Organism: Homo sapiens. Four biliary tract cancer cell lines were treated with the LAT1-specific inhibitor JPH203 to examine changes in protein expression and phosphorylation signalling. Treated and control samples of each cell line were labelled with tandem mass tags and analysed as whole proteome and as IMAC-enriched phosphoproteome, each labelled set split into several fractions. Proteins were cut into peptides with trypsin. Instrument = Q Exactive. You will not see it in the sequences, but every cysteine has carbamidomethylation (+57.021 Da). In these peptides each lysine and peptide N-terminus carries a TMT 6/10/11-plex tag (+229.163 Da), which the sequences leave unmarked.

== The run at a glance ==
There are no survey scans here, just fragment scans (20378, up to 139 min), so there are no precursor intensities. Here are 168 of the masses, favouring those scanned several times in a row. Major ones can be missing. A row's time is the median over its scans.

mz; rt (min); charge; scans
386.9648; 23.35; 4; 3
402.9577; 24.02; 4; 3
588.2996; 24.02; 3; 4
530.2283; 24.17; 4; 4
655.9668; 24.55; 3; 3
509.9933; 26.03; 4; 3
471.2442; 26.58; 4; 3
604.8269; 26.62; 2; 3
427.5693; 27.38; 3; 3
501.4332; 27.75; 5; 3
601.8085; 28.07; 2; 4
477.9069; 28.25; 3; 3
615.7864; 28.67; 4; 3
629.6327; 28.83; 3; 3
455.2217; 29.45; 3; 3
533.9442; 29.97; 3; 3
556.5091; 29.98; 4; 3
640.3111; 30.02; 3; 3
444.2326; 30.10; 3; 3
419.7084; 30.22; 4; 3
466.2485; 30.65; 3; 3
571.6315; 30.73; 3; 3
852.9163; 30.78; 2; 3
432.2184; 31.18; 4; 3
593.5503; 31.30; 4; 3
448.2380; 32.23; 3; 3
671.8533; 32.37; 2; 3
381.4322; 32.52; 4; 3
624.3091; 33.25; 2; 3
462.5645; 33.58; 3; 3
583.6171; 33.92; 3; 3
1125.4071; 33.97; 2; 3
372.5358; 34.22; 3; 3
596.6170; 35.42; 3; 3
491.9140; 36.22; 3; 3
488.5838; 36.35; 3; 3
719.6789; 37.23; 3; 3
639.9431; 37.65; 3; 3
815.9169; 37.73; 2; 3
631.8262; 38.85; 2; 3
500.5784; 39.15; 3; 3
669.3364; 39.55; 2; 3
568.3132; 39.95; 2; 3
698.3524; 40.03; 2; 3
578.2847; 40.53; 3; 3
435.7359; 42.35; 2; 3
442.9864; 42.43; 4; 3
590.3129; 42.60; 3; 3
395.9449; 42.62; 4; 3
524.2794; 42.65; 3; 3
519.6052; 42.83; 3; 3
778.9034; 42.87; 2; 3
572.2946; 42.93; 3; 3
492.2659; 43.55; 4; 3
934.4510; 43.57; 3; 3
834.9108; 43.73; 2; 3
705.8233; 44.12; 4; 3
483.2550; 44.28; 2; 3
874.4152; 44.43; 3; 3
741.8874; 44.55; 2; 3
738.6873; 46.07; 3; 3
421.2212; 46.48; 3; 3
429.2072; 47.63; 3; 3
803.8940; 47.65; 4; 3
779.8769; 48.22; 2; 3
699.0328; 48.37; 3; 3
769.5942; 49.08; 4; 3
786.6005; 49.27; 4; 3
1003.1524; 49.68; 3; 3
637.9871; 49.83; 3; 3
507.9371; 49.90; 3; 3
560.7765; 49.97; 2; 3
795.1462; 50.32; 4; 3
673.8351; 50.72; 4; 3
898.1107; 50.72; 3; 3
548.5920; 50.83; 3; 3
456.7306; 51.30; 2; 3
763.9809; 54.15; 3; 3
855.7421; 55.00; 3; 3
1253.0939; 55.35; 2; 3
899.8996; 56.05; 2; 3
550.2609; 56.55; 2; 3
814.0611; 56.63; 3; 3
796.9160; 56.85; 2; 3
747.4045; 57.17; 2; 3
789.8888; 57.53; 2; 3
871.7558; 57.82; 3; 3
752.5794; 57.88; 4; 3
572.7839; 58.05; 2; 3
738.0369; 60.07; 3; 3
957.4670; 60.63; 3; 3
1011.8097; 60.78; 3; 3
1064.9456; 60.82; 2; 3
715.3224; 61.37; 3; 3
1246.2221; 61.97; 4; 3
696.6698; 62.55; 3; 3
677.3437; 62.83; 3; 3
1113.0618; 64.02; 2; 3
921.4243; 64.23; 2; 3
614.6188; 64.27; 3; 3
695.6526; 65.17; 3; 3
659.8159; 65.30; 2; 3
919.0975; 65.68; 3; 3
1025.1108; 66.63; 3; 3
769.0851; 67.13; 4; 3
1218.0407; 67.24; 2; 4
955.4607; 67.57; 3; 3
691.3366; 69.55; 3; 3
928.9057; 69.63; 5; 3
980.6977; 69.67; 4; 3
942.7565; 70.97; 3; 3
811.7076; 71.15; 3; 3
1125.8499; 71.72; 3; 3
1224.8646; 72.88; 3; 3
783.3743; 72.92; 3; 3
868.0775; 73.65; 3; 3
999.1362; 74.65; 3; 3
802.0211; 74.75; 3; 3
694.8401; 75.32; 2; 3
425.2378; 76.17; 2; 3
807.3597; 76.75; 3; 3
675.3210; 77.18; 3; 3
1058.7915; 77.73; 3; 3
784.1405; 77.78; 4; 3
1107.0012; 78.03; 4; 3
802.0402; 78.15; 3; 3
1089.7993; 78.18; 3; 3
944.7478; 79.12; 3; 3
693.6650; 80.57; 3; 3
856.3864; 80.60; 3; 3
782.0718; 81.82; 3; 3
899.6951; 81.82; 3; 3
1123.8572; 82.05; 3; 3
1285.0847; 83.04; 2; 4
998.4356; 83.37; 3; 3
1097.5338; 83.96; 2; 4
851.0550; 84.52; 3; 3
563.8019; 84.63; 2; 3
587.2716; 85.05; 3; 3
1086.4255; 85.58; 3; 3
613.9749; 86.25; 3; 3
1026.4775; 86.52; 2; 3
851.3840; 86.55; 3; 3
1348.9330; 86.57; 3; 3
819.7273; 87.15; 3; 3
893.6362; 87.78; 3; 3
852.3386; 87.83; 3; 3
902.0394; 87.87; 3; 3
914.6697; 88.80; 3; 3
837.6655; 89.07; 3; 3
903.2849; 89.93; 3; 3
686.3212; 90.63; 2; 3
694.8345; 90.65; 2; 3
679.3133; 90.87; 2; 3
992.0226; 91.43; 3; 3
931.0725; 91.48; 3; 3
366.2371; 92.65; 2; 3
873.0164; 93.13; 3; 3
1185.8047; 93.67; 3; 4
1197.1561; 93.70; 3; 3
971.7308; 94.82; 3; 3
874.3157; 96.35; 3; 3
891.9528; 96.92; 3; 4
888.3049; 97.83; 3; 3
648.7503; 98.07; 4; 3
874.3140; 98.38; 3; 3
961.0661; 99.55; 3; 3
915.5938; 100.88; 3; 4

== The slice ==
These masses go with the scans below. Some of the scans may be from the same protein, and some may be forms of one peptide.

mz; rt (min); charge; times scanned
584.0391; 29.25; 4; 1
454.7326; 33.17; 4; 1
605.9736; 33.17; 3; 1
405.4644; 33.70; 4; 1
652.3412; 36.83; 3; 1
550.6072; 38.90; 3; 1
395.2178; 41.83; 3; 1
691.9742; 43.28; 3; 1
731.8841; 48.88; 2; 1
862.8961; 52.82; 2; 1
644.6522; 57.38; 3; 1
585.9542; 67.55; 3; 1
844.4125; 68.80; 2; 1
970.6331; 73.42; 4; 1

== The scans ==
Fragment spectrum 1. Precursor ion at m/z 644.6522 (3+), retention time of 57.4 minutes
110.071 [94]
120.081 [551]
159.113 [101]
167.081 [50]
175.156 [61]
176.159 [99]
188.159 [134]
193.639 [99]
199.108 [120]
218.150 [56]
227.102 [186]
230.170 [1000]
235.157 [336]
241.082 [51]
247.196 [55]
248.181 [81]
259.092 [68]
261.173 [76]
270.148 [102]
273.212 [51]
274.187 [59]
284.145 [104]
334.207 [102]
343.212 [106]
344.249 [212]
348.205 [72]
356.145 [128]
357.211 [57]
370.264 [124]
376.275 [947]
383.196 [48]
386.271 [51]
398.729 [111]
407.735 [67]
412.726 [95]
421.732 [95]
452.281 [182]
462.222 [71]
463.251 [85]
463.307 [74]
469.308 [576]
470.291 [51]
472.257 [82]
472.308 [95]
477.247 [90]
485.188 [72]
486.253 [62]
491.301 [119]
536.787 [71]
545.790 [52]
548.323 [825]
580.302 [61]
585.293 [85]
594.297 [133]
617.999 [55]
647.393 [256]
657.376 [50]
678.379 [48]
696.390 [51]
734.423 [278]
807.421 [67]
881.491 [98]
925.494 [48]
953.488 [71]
Suggested sequence: RT(+79.97)PEEEFSVGDK (0.90)
Protein: Ankyrin repeat domain-containing protein 11 (ANKRD11, Q6UB99)
Peak labels:
mz,ion
376.275,y1
491.301,y2
548.323,y3
647.393,y4
734.423,y5
881.491,y6
386.271,b1
193.639,b1^2+
284.145,b2^2+
469.308,b2-H3PO4
235.157,b2-H3PO4^2+
348.205,b4-H3PO4^2+
412.726,b5-H3PO4^2+
953.488,b6-H3PO4
477.247,b6-H3PO4^2+
594.297,b8-H3PO4^2+
199.108,internal PE-CO
227.102,internal PE
241.082,internal EE-H2O
259.092,internal EE
356.145,internal PEE
485.188,internal PEEE
120.081,immonium F
230.170,whole tag

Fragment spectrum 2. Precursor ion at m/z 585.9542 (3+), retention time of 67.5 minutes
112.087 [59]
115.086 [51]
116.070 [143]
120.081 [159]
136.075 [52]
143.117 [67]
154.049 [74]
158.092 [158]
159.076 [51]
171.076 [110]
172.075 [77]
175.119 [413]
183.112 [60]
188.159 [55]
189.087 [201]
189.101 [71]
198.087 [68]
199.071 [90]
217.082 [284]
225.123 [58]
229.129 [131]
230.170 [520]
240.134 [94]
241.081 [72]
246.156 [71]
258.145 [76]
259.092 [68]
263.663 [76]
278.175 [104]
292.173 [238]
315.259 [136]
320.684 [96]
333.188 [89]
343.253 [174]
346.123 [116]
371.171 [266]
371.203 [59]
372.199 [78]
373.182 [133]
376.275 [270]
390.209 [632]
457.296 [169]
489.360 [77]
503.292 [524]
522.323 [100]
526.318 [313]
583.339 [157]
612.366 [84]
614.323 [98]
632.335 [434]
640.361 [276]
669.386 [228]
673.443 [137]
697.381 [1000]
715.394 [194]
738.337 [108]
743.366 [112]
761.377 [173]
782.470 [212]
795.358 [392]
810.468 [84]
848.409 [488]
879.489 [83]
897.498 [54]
Suggested sequence: LNS(+79.97)GGGLSEELGSAR (0.99)
Protein: Histone-lysine N-methyltransferase EHMT2 (EHMT2, Q96KQ7)
Peak labels:
mz,ion
175.119,y1
246.156,y2
333.188,y3
390.209,y4
503.292,y5
632.335,y6
761.377,y7
848.409,y8
343.253,b1
457.296,b2
738.337,b5
795.358,b6
158.092,y1-NH3
229.129,y2-NH3
372.199,y4-H2O
373.182,y4-NH3
614.323,y6-H2O
743.366,y7-H2O
526.318,b3-H3PO4
583.339,b4-H3PO4
640.361,b5-H3PO4
697.381,b6-H3PO4
810.468,b7-H3PO4
897.498,b8-H3PO4
315.259,a1
159.076,internal SA
189.087,internal SE-CO
199.071,internal SE-H2O
217.082,internal SE
240.134,internal GLS-H2O
241.081,internal EE-H2O
258.145,internal GLS
259.092,internal EE
346.123,internal SEE
112.087,immonium R-NH3
230.170,whole tag

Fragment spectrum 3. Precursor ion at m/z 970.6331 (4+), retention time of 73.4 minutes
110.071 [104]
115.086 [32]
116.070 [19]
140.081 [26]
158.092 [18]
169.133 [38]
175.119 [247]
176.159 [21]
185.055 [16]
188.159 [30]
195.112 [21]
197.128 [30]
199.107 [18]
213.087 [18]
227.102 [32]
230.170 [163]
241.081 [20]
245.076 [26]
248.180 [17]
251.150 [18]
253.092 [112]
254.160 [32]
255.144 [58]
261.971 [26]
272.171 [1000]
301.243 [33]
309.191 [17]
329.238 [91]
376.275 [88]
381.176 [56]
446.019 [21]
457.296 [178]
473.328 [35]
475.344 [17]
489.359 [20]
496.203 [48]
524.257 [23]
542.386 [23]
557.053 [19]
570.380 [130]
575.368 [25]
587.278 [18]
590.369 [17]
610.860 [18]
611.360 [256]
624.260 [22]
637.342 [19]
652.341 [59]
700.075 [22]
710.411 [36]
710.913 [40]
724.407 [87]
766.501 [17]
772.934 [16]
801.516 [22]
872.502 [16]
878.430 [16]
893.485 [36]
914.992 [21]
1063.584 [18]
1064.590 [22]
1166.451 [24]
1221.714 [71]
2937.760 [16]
Suggested sequence: no reliable match

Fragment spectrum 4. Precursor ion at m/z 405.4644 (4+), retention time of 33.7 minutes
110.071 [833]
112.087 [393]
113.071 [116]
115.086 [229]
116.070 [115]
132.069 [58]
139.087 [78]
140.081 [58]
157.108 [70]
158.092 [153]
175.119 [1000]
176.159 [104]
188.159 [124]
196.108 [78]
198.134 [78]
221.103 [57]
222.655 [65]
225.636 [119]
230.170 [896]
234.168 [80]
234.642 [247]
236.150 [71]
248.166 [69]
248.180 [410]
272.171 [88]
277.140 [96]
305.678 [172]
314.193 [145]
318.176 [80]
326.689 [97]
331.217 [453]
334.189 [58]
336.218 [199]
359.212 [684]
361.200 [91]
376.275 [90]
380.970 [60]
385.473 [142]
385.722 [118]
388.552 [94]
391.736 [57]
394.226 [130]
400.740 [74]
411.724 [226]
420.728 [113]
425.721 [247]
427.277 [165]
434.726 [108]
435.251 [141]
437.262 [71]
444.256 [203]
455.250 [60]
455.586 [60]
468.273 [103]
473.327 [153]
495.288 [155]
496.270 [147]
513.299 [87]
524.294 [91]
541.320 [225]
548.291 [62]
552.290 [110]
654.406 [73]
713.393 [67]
Suggested sequence: EHRS(+79.97)ELNLRR (0.99)
Protein: Glucose-6-phosphate isomerase (GPI, P06744)
Peak labels:
mz,ion
175.119,y1
331.217,y2
222.655,y3^2+
336.218,y5^2+
400.740,y6^2+
359.212,b1
496.270,b2
326.689,b3^2+
157.108,y1-H2O
158.092,y1-NH3
314.193,y2-NH3
427.277,y3-NH3
541.320,y4-NH3
654.406,y5-NH3
391.736,y6-H2O^2+
435.251,y7-H3PO4^2+
513.299,y8-H3PO4^2+
318.176,b3-NH3^2+
361.200,b4-H3PO4^2+
425.721,b5-H3PO4^2+
468.273,a2
380.970,prec-H3PO4^4+
110.071,immonium H
112.087,immonium R-NH3
230.170,whole tag

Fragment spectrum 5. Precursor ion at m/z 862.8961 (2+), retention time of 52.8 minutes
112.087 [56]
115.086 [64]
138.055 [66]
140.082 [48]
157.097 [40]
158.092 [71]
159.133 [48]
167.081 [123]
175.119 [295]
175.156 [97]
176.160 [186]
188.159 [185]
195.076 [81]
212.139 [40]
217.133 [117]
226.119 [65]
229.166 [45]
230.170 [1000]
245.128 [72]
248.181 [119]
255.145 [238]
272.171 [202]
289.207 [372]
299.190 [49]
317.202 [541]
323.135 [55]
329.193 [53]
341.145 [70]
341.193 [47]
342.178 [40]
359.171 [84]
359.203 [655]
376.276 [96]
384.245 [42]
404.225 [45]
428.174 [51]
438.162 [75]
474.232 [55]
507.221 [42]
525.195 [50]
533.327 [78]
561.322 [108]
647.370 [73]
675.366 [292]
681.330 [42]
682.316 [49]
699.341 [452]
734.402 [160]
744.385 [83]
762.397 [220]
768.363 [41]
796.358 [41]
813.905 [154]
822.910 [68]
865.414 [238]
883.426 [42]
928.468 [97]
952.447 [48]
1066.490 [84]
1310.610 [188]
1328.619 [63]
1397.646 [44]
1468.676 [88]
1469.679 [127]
Suggested sequence: SPFNSPS(+79.97)PQDSPR (0.98)
Protein: Nuclear factor 1 C-type (NFIC, P08651)
Peak labels:
mz,ion
175.119,y1
272.171,y2
359.203,y3
474.232,y4
699.341,y6
317.202,b1
561.322,b3
675.366,b4
762.397,b5
158.092,y1-NH3
255.145,y2-NH3
341.193,y3-H2O
342.178,y3-NH3
681.330,y6-H2O
682.316,y6-NH3
768.363,y7-H3PO4
865.414,y8-H3PO4
952.447,y9-H3PO4
1066.490,y10-H3PO4
1310.610,y12-H3PO4
744.385,b5-H2O
928.468,b7-H3PO4
289.207,a1
533.327,a3
647.370,a4
734.402,a5
813.905,prec-H3PO4^2+
217.133,internal PF-CO
226.119,internal PQ
245.128,internal PF
341.145,internal PQD
359.171,internal PFN
428.174,internal PQDS
112.087,immonium R-NH3
230.170,whole tag

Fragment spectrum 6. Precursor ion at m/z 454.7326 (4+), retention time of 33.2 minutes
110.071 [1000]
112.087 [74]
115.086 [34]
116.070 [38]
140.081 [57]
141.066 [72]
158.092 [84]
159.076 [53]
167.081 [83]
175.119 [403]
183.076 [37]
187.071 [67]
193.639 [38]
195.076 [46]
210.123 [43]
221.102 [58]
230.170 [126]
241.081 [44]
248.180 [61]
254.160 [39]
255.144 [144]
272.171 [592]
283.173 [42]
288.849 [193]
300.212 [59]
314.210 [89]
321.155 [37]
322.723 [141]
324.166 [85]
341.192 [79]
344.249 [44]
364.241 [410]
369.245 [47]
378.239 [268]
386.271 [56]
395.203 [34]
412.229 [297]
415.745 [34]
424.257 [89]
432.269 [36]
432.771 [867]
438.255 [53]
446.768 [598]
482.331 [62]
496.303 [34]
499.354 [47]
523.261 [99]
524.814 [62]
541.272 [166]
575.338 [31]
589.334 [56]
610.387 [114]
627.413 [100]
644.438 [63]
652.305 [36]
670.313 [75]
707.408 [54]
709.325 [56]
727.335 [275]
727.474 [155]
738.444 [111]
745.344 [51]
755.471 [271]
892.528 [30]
Suggested sequence: RIQQHVGEEAS(+79.97)PR (0.99)
Protein: Rho guanine nucleotide exchange factor 40 (ARHGEF40, Q8TER5)
Peak labels:
mz,ion
175.119,y1
272.171,y2
386.271,b1
193.639,b1^2+
499.354,b2
627.413,b3
314.210,b3^2+
755.471,b4
378.239,b4^2+
892.528,b5
446.768,b5^2+
496.303,b6^2+
524.814,b7^2+
589.334,b8^2+
158.092,y1-NH3
254.160,y2-H2O
255.144,y2-NH3
341.192,y3-H3PO4
412.229,y4-H3PO4
541.272,y5-H3PO4
670.313,y6-H3PO4
727.335,y7-H3PO4
482.331,b2-NH3
610.387,b3-NH3
738.444,b4-NH3
438.255,b5-NH3^2+
727.474,a4
159.076,internal GE-CO
187.071,internal GE
110.071,immonium H
112.087,immonium R-NH3
230.170,whole tag

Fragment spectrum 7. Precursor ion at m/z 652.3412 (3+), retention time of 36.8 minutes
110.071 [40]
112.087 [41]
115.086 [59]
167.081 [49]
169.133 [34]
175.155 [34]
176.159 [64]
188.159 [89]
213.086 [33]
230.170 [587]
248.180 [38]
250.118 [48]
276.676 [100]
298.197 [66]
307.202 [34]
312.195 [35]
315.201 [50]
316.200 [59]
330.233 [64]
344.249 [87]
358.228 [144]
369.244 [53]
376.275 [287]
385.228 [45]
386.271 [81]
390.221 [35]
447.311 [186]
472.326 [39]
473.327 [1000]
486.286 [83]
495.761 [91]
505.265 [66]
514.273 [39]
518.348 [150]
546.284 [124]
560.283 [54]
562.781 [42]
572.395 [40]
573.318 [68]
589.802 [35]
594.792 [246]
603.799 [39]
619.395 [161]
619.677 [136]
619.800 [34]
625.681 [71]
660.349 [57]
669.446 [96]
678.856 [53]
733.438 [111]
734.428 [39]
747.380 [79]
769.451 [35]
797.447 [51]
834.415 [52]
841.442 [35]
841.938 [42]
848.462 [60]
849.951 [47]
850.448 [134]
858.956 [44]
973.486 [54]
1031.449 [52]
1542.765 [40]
Suggested sequence: QQSSSSRES(+79.97)PVPK (0.99)
Protein: Isoform 2 of Ras GTPase-activating protein nGAP (RASAL2, Q9UJF2-2) (or a close relative)
Peak labels:
mz,ion
376.275,y1
473.327,y2
572.395,y3
669.446,y4
358.228,b1
486.286,b2
573.318,b3
660.349,b4
747.380,b5
834.415,b6
495.761,b7^2+
560.283,b8^2+
973.486,b7-NH3
594.792,b9-H3PO4^2+
330.233,a1
619.677,prec-H3PO4^3+
112.087,immonium R-NH3
230.170,whole tag

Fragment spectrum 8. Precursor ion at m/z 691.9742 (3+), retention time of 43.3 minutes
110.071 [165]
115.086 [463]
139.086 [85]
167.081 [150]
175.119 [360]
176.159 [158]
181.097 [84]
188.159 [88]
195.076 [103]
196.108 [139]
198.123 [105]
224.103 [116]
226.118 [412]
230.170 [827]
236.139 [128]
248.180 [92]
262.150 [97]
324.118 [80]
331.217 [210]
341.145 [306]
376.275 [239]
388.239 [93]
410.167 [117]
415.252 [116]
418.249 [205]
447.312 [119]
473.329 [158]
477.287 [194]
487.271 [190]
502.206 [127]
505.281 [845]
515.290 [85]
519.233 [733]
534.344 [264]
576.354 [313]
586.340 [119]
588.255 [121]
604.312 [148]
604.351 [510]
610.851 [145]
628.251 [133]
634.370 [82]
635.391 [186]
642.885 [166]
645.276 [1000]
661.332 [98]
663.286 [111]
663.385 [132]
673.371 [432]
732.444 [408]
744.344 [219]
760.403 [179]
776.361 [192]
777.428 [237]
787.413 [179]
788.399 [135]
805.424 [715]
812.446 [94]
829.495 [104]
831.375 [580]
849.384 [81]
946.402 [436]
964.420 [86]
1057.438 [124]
Suggested sequence: TSSVSNPQDSVGS(+79.97)PCSR (0.99)
Protein: Paxillin (PXN, P49023)
Peak labels:
mz,ion
175.119,y1
262.150,y2
519.233,y4
331.217,b1
418.249,b2
505.281,b3
604.351,b4
805.424,b6
502.206,y4-NH3
588.255,y5-H3PO4
645.276,y6-H3PO4
744.344,y7-H3PO4
831.375,y8-H3PO4
946.402,y9-H3PO4
487.271,b3-H2O
586.340,b4-H2O
673.371,b5-H2O
787.413,b6-H2O
788.399,b6-NH3
477.287,a3
576.354,a4
777.428,a6
198.123,internal PQ-CO
226.118,internal PQ
341.145,internal PQD
230.170,whole tag

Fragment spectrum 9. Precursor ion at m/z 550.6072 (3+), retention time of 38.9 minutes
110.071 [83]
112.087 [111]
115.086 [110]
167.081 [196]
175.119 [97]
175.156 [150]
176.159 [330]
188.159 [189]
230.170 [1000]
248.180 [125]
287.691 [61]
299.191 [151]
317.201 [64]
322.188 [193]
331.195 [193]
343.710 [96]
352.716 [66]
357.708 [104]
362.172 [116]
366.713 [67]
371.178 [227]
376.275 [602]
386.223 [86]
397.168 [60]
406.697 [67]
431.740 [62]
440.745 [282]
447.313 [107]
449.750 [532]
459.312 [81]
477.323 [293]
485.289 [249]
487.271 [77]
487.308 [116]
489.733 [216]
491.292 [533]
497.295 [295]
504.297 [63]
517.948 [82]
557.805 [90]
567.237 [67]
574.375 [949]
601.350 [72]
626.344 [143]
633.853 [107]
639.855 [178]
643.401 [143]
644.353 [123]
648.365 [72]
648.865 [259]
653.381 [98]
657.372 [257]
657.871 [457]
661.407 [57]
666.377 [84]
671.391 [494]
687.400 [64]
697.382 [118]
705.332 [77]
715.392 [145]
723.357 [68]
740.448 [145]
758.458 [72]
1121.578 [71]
Suggested sequence: S(+79.97)STRAPS(+79.97)PTK (0.80) / SS(+79.97)TRAPS(+79.97)PTK (0.15) / SST(+79.97)RAPS(+79.97)PTK (0.05)
The doubt is over which residue is modified.
Protein: RNA-binding protein with serine-rich domain 1 (RNPS1, Q15287)
Peak labels, taking the likeliest candidate:
mz,ion
376.275,y1
477.323,y2
574.375,y3
287.691,y3^2+
397.168,b1
371.178,b4^2+
406.697,b5^2+
459.312,y2-H2O
643.401,y4-H3PO4
723.357,y4-H2O
740.448,y5-H3PO4
386.223,b2-H3PO4
487.271,b3-H3PO4
567.237,b3-H2O
322.188,b4-H3PO4^2+
362.172,b4-H2O^2+
357.708,b5-H3PO4^2+
489.733,b7-H3PO4^2+
517.948,prec-H3PO4^3+
112.087,immonium R-NH3
230.170,whole tag

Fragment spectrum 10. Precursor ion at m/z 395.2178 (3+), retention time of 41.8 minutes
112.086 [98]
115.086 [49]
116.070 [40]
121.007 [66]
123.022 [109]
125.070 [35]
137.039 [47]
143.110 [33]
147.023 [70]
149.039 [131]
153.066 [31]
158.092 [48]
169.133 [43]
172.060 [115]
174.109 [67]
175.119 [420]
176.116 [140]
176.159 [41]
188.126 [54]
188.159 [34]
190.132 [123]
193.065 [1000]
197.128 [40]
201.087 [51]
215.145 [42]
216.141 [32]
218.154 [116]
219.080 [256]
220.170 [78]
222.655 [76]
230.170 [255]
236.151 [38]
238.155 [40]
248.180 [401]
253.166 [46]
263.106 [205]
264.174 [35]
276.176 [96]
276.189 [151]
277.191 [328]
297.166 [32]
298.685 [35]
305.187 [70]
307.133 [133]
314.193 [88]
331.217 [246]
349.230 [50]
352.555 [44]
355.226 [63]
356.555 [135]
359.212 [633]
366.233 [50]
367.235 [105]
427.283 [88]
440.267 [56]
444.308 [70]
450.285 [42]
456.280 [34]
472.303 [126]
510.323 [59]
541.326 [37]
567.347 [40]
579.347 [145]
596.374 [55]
Suggested sequence: ELST(+79.97)LRR (0.85) / ELS(+79.97)TLRR (0.15)
The doubt is over which residue is modified.
Protein: Spectrin alpha chain, non-erythrocytic 1 (SPTAN1, Q13813)
Peak labels, taking the likeliest candidate:
mz,ion
175.119,y1
331.217,y2
444.308,y3
222.655,y3^2+
359.212,b1
472.303,b2
158.092,y1-NH3
314.193,y2-NH3
427.283,y3-NH3
264.174,y4-H3PO4^2+
541.326,b3-H2O
456.280,b6-H3PO4^2+
112.086,immonium R-NH3
230.170,whole tag

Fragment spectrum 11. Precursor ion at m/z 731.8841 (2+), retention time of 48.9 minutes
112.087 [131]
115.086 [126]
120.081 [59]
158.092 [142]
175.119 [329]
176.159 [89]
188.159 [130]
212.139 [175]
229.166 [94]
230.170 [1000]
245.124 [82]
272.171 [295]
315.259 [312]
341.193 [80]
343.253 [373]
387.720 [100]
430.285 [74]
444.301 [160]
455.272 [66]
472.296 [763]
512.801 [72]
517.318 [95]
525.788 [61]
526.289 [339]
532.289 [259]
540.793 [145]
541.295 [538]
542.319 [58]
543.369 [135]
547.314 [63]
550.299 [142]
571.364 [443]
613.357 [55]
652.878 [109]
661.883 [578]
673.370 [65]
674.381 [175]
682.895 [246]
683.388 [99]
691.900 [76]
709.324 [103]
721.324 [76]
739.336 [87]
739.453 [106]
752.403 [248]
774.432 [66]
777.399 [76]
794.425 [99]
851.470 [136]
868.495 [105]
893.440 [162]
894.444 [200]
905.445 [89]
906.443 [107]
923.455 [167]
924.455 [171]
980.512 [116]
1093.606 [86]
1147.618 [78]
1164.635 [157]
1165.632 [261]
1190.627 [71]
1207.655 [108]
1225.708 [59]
Suggested sequence: LEVPAERS(+79.97)PR (0.99)
Protein: Isoform 2 of Ras GTPase-activating protein nGAP (RASAL2, Q9UJF2-2)
Peak labels:
mz,ion
175.119,y1
272.171,y2
343.253,b1
472.296,b2
571.364,b3
739.453,b5
868.495,b6
512.801,b7^2+
158.092,y1-NH3
341.193,y3-H3PO4
794.425,y7-H3PO4
547.314,b8-H3PO4^2+
315.259,a1
444.301,a2
543.369,a3
682.895,prec-H3PO4^2+
112.087,immonium R-NH3
230.170,whole tag

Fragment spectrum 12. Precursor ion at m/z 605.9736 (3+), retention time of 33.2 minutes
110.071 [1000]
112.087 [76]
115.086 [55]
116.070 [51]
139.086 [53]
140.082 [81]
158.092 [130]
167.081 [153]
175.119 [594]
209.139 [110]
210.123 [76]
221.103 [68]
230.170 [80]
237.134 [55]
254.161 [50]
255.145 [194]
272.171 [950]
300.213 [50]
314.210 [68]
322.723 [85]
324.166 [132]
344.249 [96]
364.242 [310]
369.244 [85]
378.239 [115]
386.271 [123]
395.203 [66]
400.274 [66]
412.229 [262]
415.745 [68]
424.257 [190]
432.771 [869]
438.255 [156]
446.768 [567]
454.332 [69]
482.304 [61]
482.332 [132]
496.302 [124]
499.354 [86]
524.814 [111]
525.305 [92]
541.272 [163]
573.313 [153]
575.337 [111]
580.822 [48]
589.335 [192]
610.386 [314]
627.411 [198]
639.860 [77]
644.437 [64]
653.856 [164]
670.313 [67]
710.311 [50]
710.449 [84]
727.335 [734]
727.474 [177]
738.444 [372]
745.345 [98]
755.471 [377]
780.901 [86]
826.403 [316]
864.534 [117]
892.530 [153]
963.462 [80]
The same neutral mass as scan 6, at another charge and at about the same time. Shared peaks include that scan's b4^2+, b5, b5^2+, b6^2+, b7^2+, b8^2+, y1 and y2.
Suggested sequence: RIQQHVGEEAS(+79.97)PR (0.99)
Protein: Rho guanine nucleotide exchange factor 40 (ARHGEF40, Q8TER5)
Peak labels:
mz,ion
175.119,y1
272.171,y2
386.271,b1
499.354,b2
627.411,b3
314.210,b3^2+
755.471,b4
378.239,b4^2+
892.530,b5
446.768,b5^2+
496.302,b6^2+
524.814,b7^2+
589.335,b8^2+
653.856,b9^2+
158.092,y1-NH3
254.161,y2-H2O
255.145,y2-NH3
412.229,y4-H3PO4
541.272,y5-H3PO4
670.313,y6-H3PO4
727.335,y7-H3PO4
826.403,y8-H3PO4
963.462,y9-H3PO4
482.332,b2-NH3
610.386,b3-NH3
738.444,b4-NH3
438.255,b5-NH3^2+
580.822,b8-NH3^2+
727.474,a4
864.534,a5
573.313,prec-H3PO4^3+
209.139,internal HV-CO
237.134,internal HV
110.071,immonium H
112.087,immonium R-NH3
230.170,whole tag

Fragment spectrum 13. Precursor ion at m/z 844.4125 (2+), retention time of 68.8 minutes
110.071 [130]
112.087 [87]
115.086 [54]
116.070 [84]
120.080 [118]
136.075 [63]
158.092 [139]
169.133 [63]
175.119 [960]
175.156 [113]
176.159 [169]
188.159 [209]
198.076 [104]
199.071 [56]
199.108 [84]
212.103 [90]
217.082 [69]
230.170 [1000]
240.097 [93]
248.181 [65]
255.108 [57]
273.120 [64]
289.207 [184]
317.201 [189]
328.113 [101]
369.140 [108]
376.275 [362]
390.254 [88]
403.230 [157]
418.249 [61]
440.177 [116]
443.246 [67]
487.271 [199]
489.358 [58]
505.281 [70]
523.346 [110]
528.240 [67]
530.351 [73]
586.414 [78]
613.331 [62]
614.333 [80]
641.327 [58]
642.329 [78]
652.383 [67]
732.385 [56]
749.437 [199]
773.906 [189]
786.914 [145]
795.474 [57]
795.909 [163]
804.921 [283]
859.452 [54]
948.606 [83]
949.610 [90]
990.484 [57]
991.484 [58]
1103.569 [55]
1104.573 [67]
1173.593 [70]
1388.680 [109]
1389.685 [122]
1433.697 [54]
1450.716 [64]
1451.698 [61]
Suggested sequence: STS(+79.97)LGSNLSELDR (0.95)
Protein: Paxillin (PXN, P49023)
Peak labels:
mz,ion
175.119,y1
403.230,y3
732.385,y6
990.484,y9
1103.569,y10
317.201,b1
418.249,b2
158.092,y1-NH3
273.120,y2-NH3
487.271,b3-H3PO4
289.207,a1
390.254,a2
443.246,internal LSEL
112.087,immonium R-NH3
230.170,whole tag
991.484,y9 iso1
1104.573,y10 iso1

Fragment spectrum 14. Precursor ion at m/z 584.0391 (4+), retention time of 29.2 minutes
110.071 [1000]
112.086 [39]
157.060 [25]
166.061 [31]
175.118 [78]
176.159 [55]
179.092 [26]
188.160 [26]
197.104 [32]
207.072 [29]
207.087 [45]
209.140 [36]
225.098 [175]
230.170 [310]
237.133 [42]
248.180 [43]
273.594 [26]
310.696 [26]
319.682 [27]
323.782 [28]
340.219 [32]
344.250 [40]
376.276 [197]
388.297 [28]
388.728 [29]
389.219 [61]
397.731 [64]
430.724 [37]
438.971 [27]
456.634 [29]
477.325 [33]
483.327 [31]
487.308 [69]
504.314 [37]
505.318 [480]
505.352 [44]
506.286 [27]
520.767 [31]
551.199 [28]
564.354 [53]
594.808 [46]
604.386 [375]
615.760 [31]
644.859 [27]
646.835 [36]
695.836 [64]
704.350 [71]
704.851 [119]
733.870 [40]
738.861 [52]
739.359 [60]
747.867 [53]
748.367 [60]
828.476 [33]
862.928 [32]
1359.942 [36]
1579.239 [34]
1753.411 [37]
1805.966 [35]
Suggested sequence: RRHDS(+79.97)VENSDSHVEK (0.55) / RRHDSVENS(+79.97)DSHVEK (0.45)
The doubt is over which residue is modified.
Protein: Ubiquitin carboxyl-terminal hydrolase 42 (USP42, Q9H9J4)
Peak labels, taking the likeliest candidate:
mz,ion
376.276,y1
505.318,y2
604.386,y3
828.476,y5
340.219,b3^2+
397.731,b4^2+
487.308,y2-H2O
388.728,b4-H2O^2+
389.219,b4-NH3^2+
646.835,b9-H3PO4^2+
704.350,b10-H3PO4^2+
747.867,b11-H3PO4^2+
197.104,internal SH-CO
207.087,internal SH-H2O
209.140,internal HV-CO
225.098,internal SH
237.133,internal HV
110.071,immonium H
112.086,immonium R-NH3
230.170,whole tag
704.851,b10-H3PO4^2+ iso1
748.367,b11-H3PO4^2+ iso1

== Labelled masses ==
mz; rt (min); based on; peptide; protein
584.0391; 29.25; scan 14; RRHDS(+79.97)VENSDSHVEK (site uncertain); USP42
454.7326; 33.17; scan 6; RIQQHVGEEAS(+79.97)PR; ARHGEF40
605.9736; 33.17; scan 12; RIQQHVGEEAS(+79.97)PR; ARHGEF40
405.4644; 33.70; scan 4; EHRS(+79.97)ELNLRR; GPI
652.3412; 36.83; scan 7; QQSSSSRES(+79.97)PVPK; RASAL2 (or a close relative)
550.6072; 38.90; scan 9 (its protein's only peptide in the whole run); S(+79.97)STRAPS(+79.97)PTK (site uncertain); RNPS1 (rests on one peptide)
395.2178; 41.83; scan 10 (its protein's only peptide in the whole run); ELST(+79.97)LRR (site uncertain); SPTAN1 (rests on one peptide)
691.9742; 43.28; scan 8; TSSVSNPQDSVGS(+79.97)PCSR; PXN
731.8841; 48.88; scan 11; LEVPAERS(+79.97)PR; RASAL2
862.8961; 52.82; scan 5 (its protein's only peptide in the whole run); SPFNSPS(+79.97)PQDSPR; NFIC (rests on one peptide)
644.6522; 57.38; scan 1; RT(+79.97)PEEEFSVGDK; ANKRD11
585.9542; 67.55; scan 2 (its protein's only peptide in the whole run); LNS(+79.97)GGGLSEELGSAR; EHMT2 (rests on one peptide)
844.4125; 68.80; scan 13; STS(+79.97)LGSNLSELDR; PXN
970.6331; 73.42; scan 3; not assigned; -

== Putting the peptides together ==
- Scans 7 and 11: 2 peptides of Isoform 2 of Ras GTPase-activating protein nGAP (RASAL2, Q9UJF2-2). These scans cover residues 152-161 and 1061-1073 of its 1280 residues. 1 of the peptides could also come from a close relative.
- Scans 8 and 13: 2 peptides of Paxillin (PXN, P49023). These scans cover residues 94-110 and 135-147 of its 591 residues.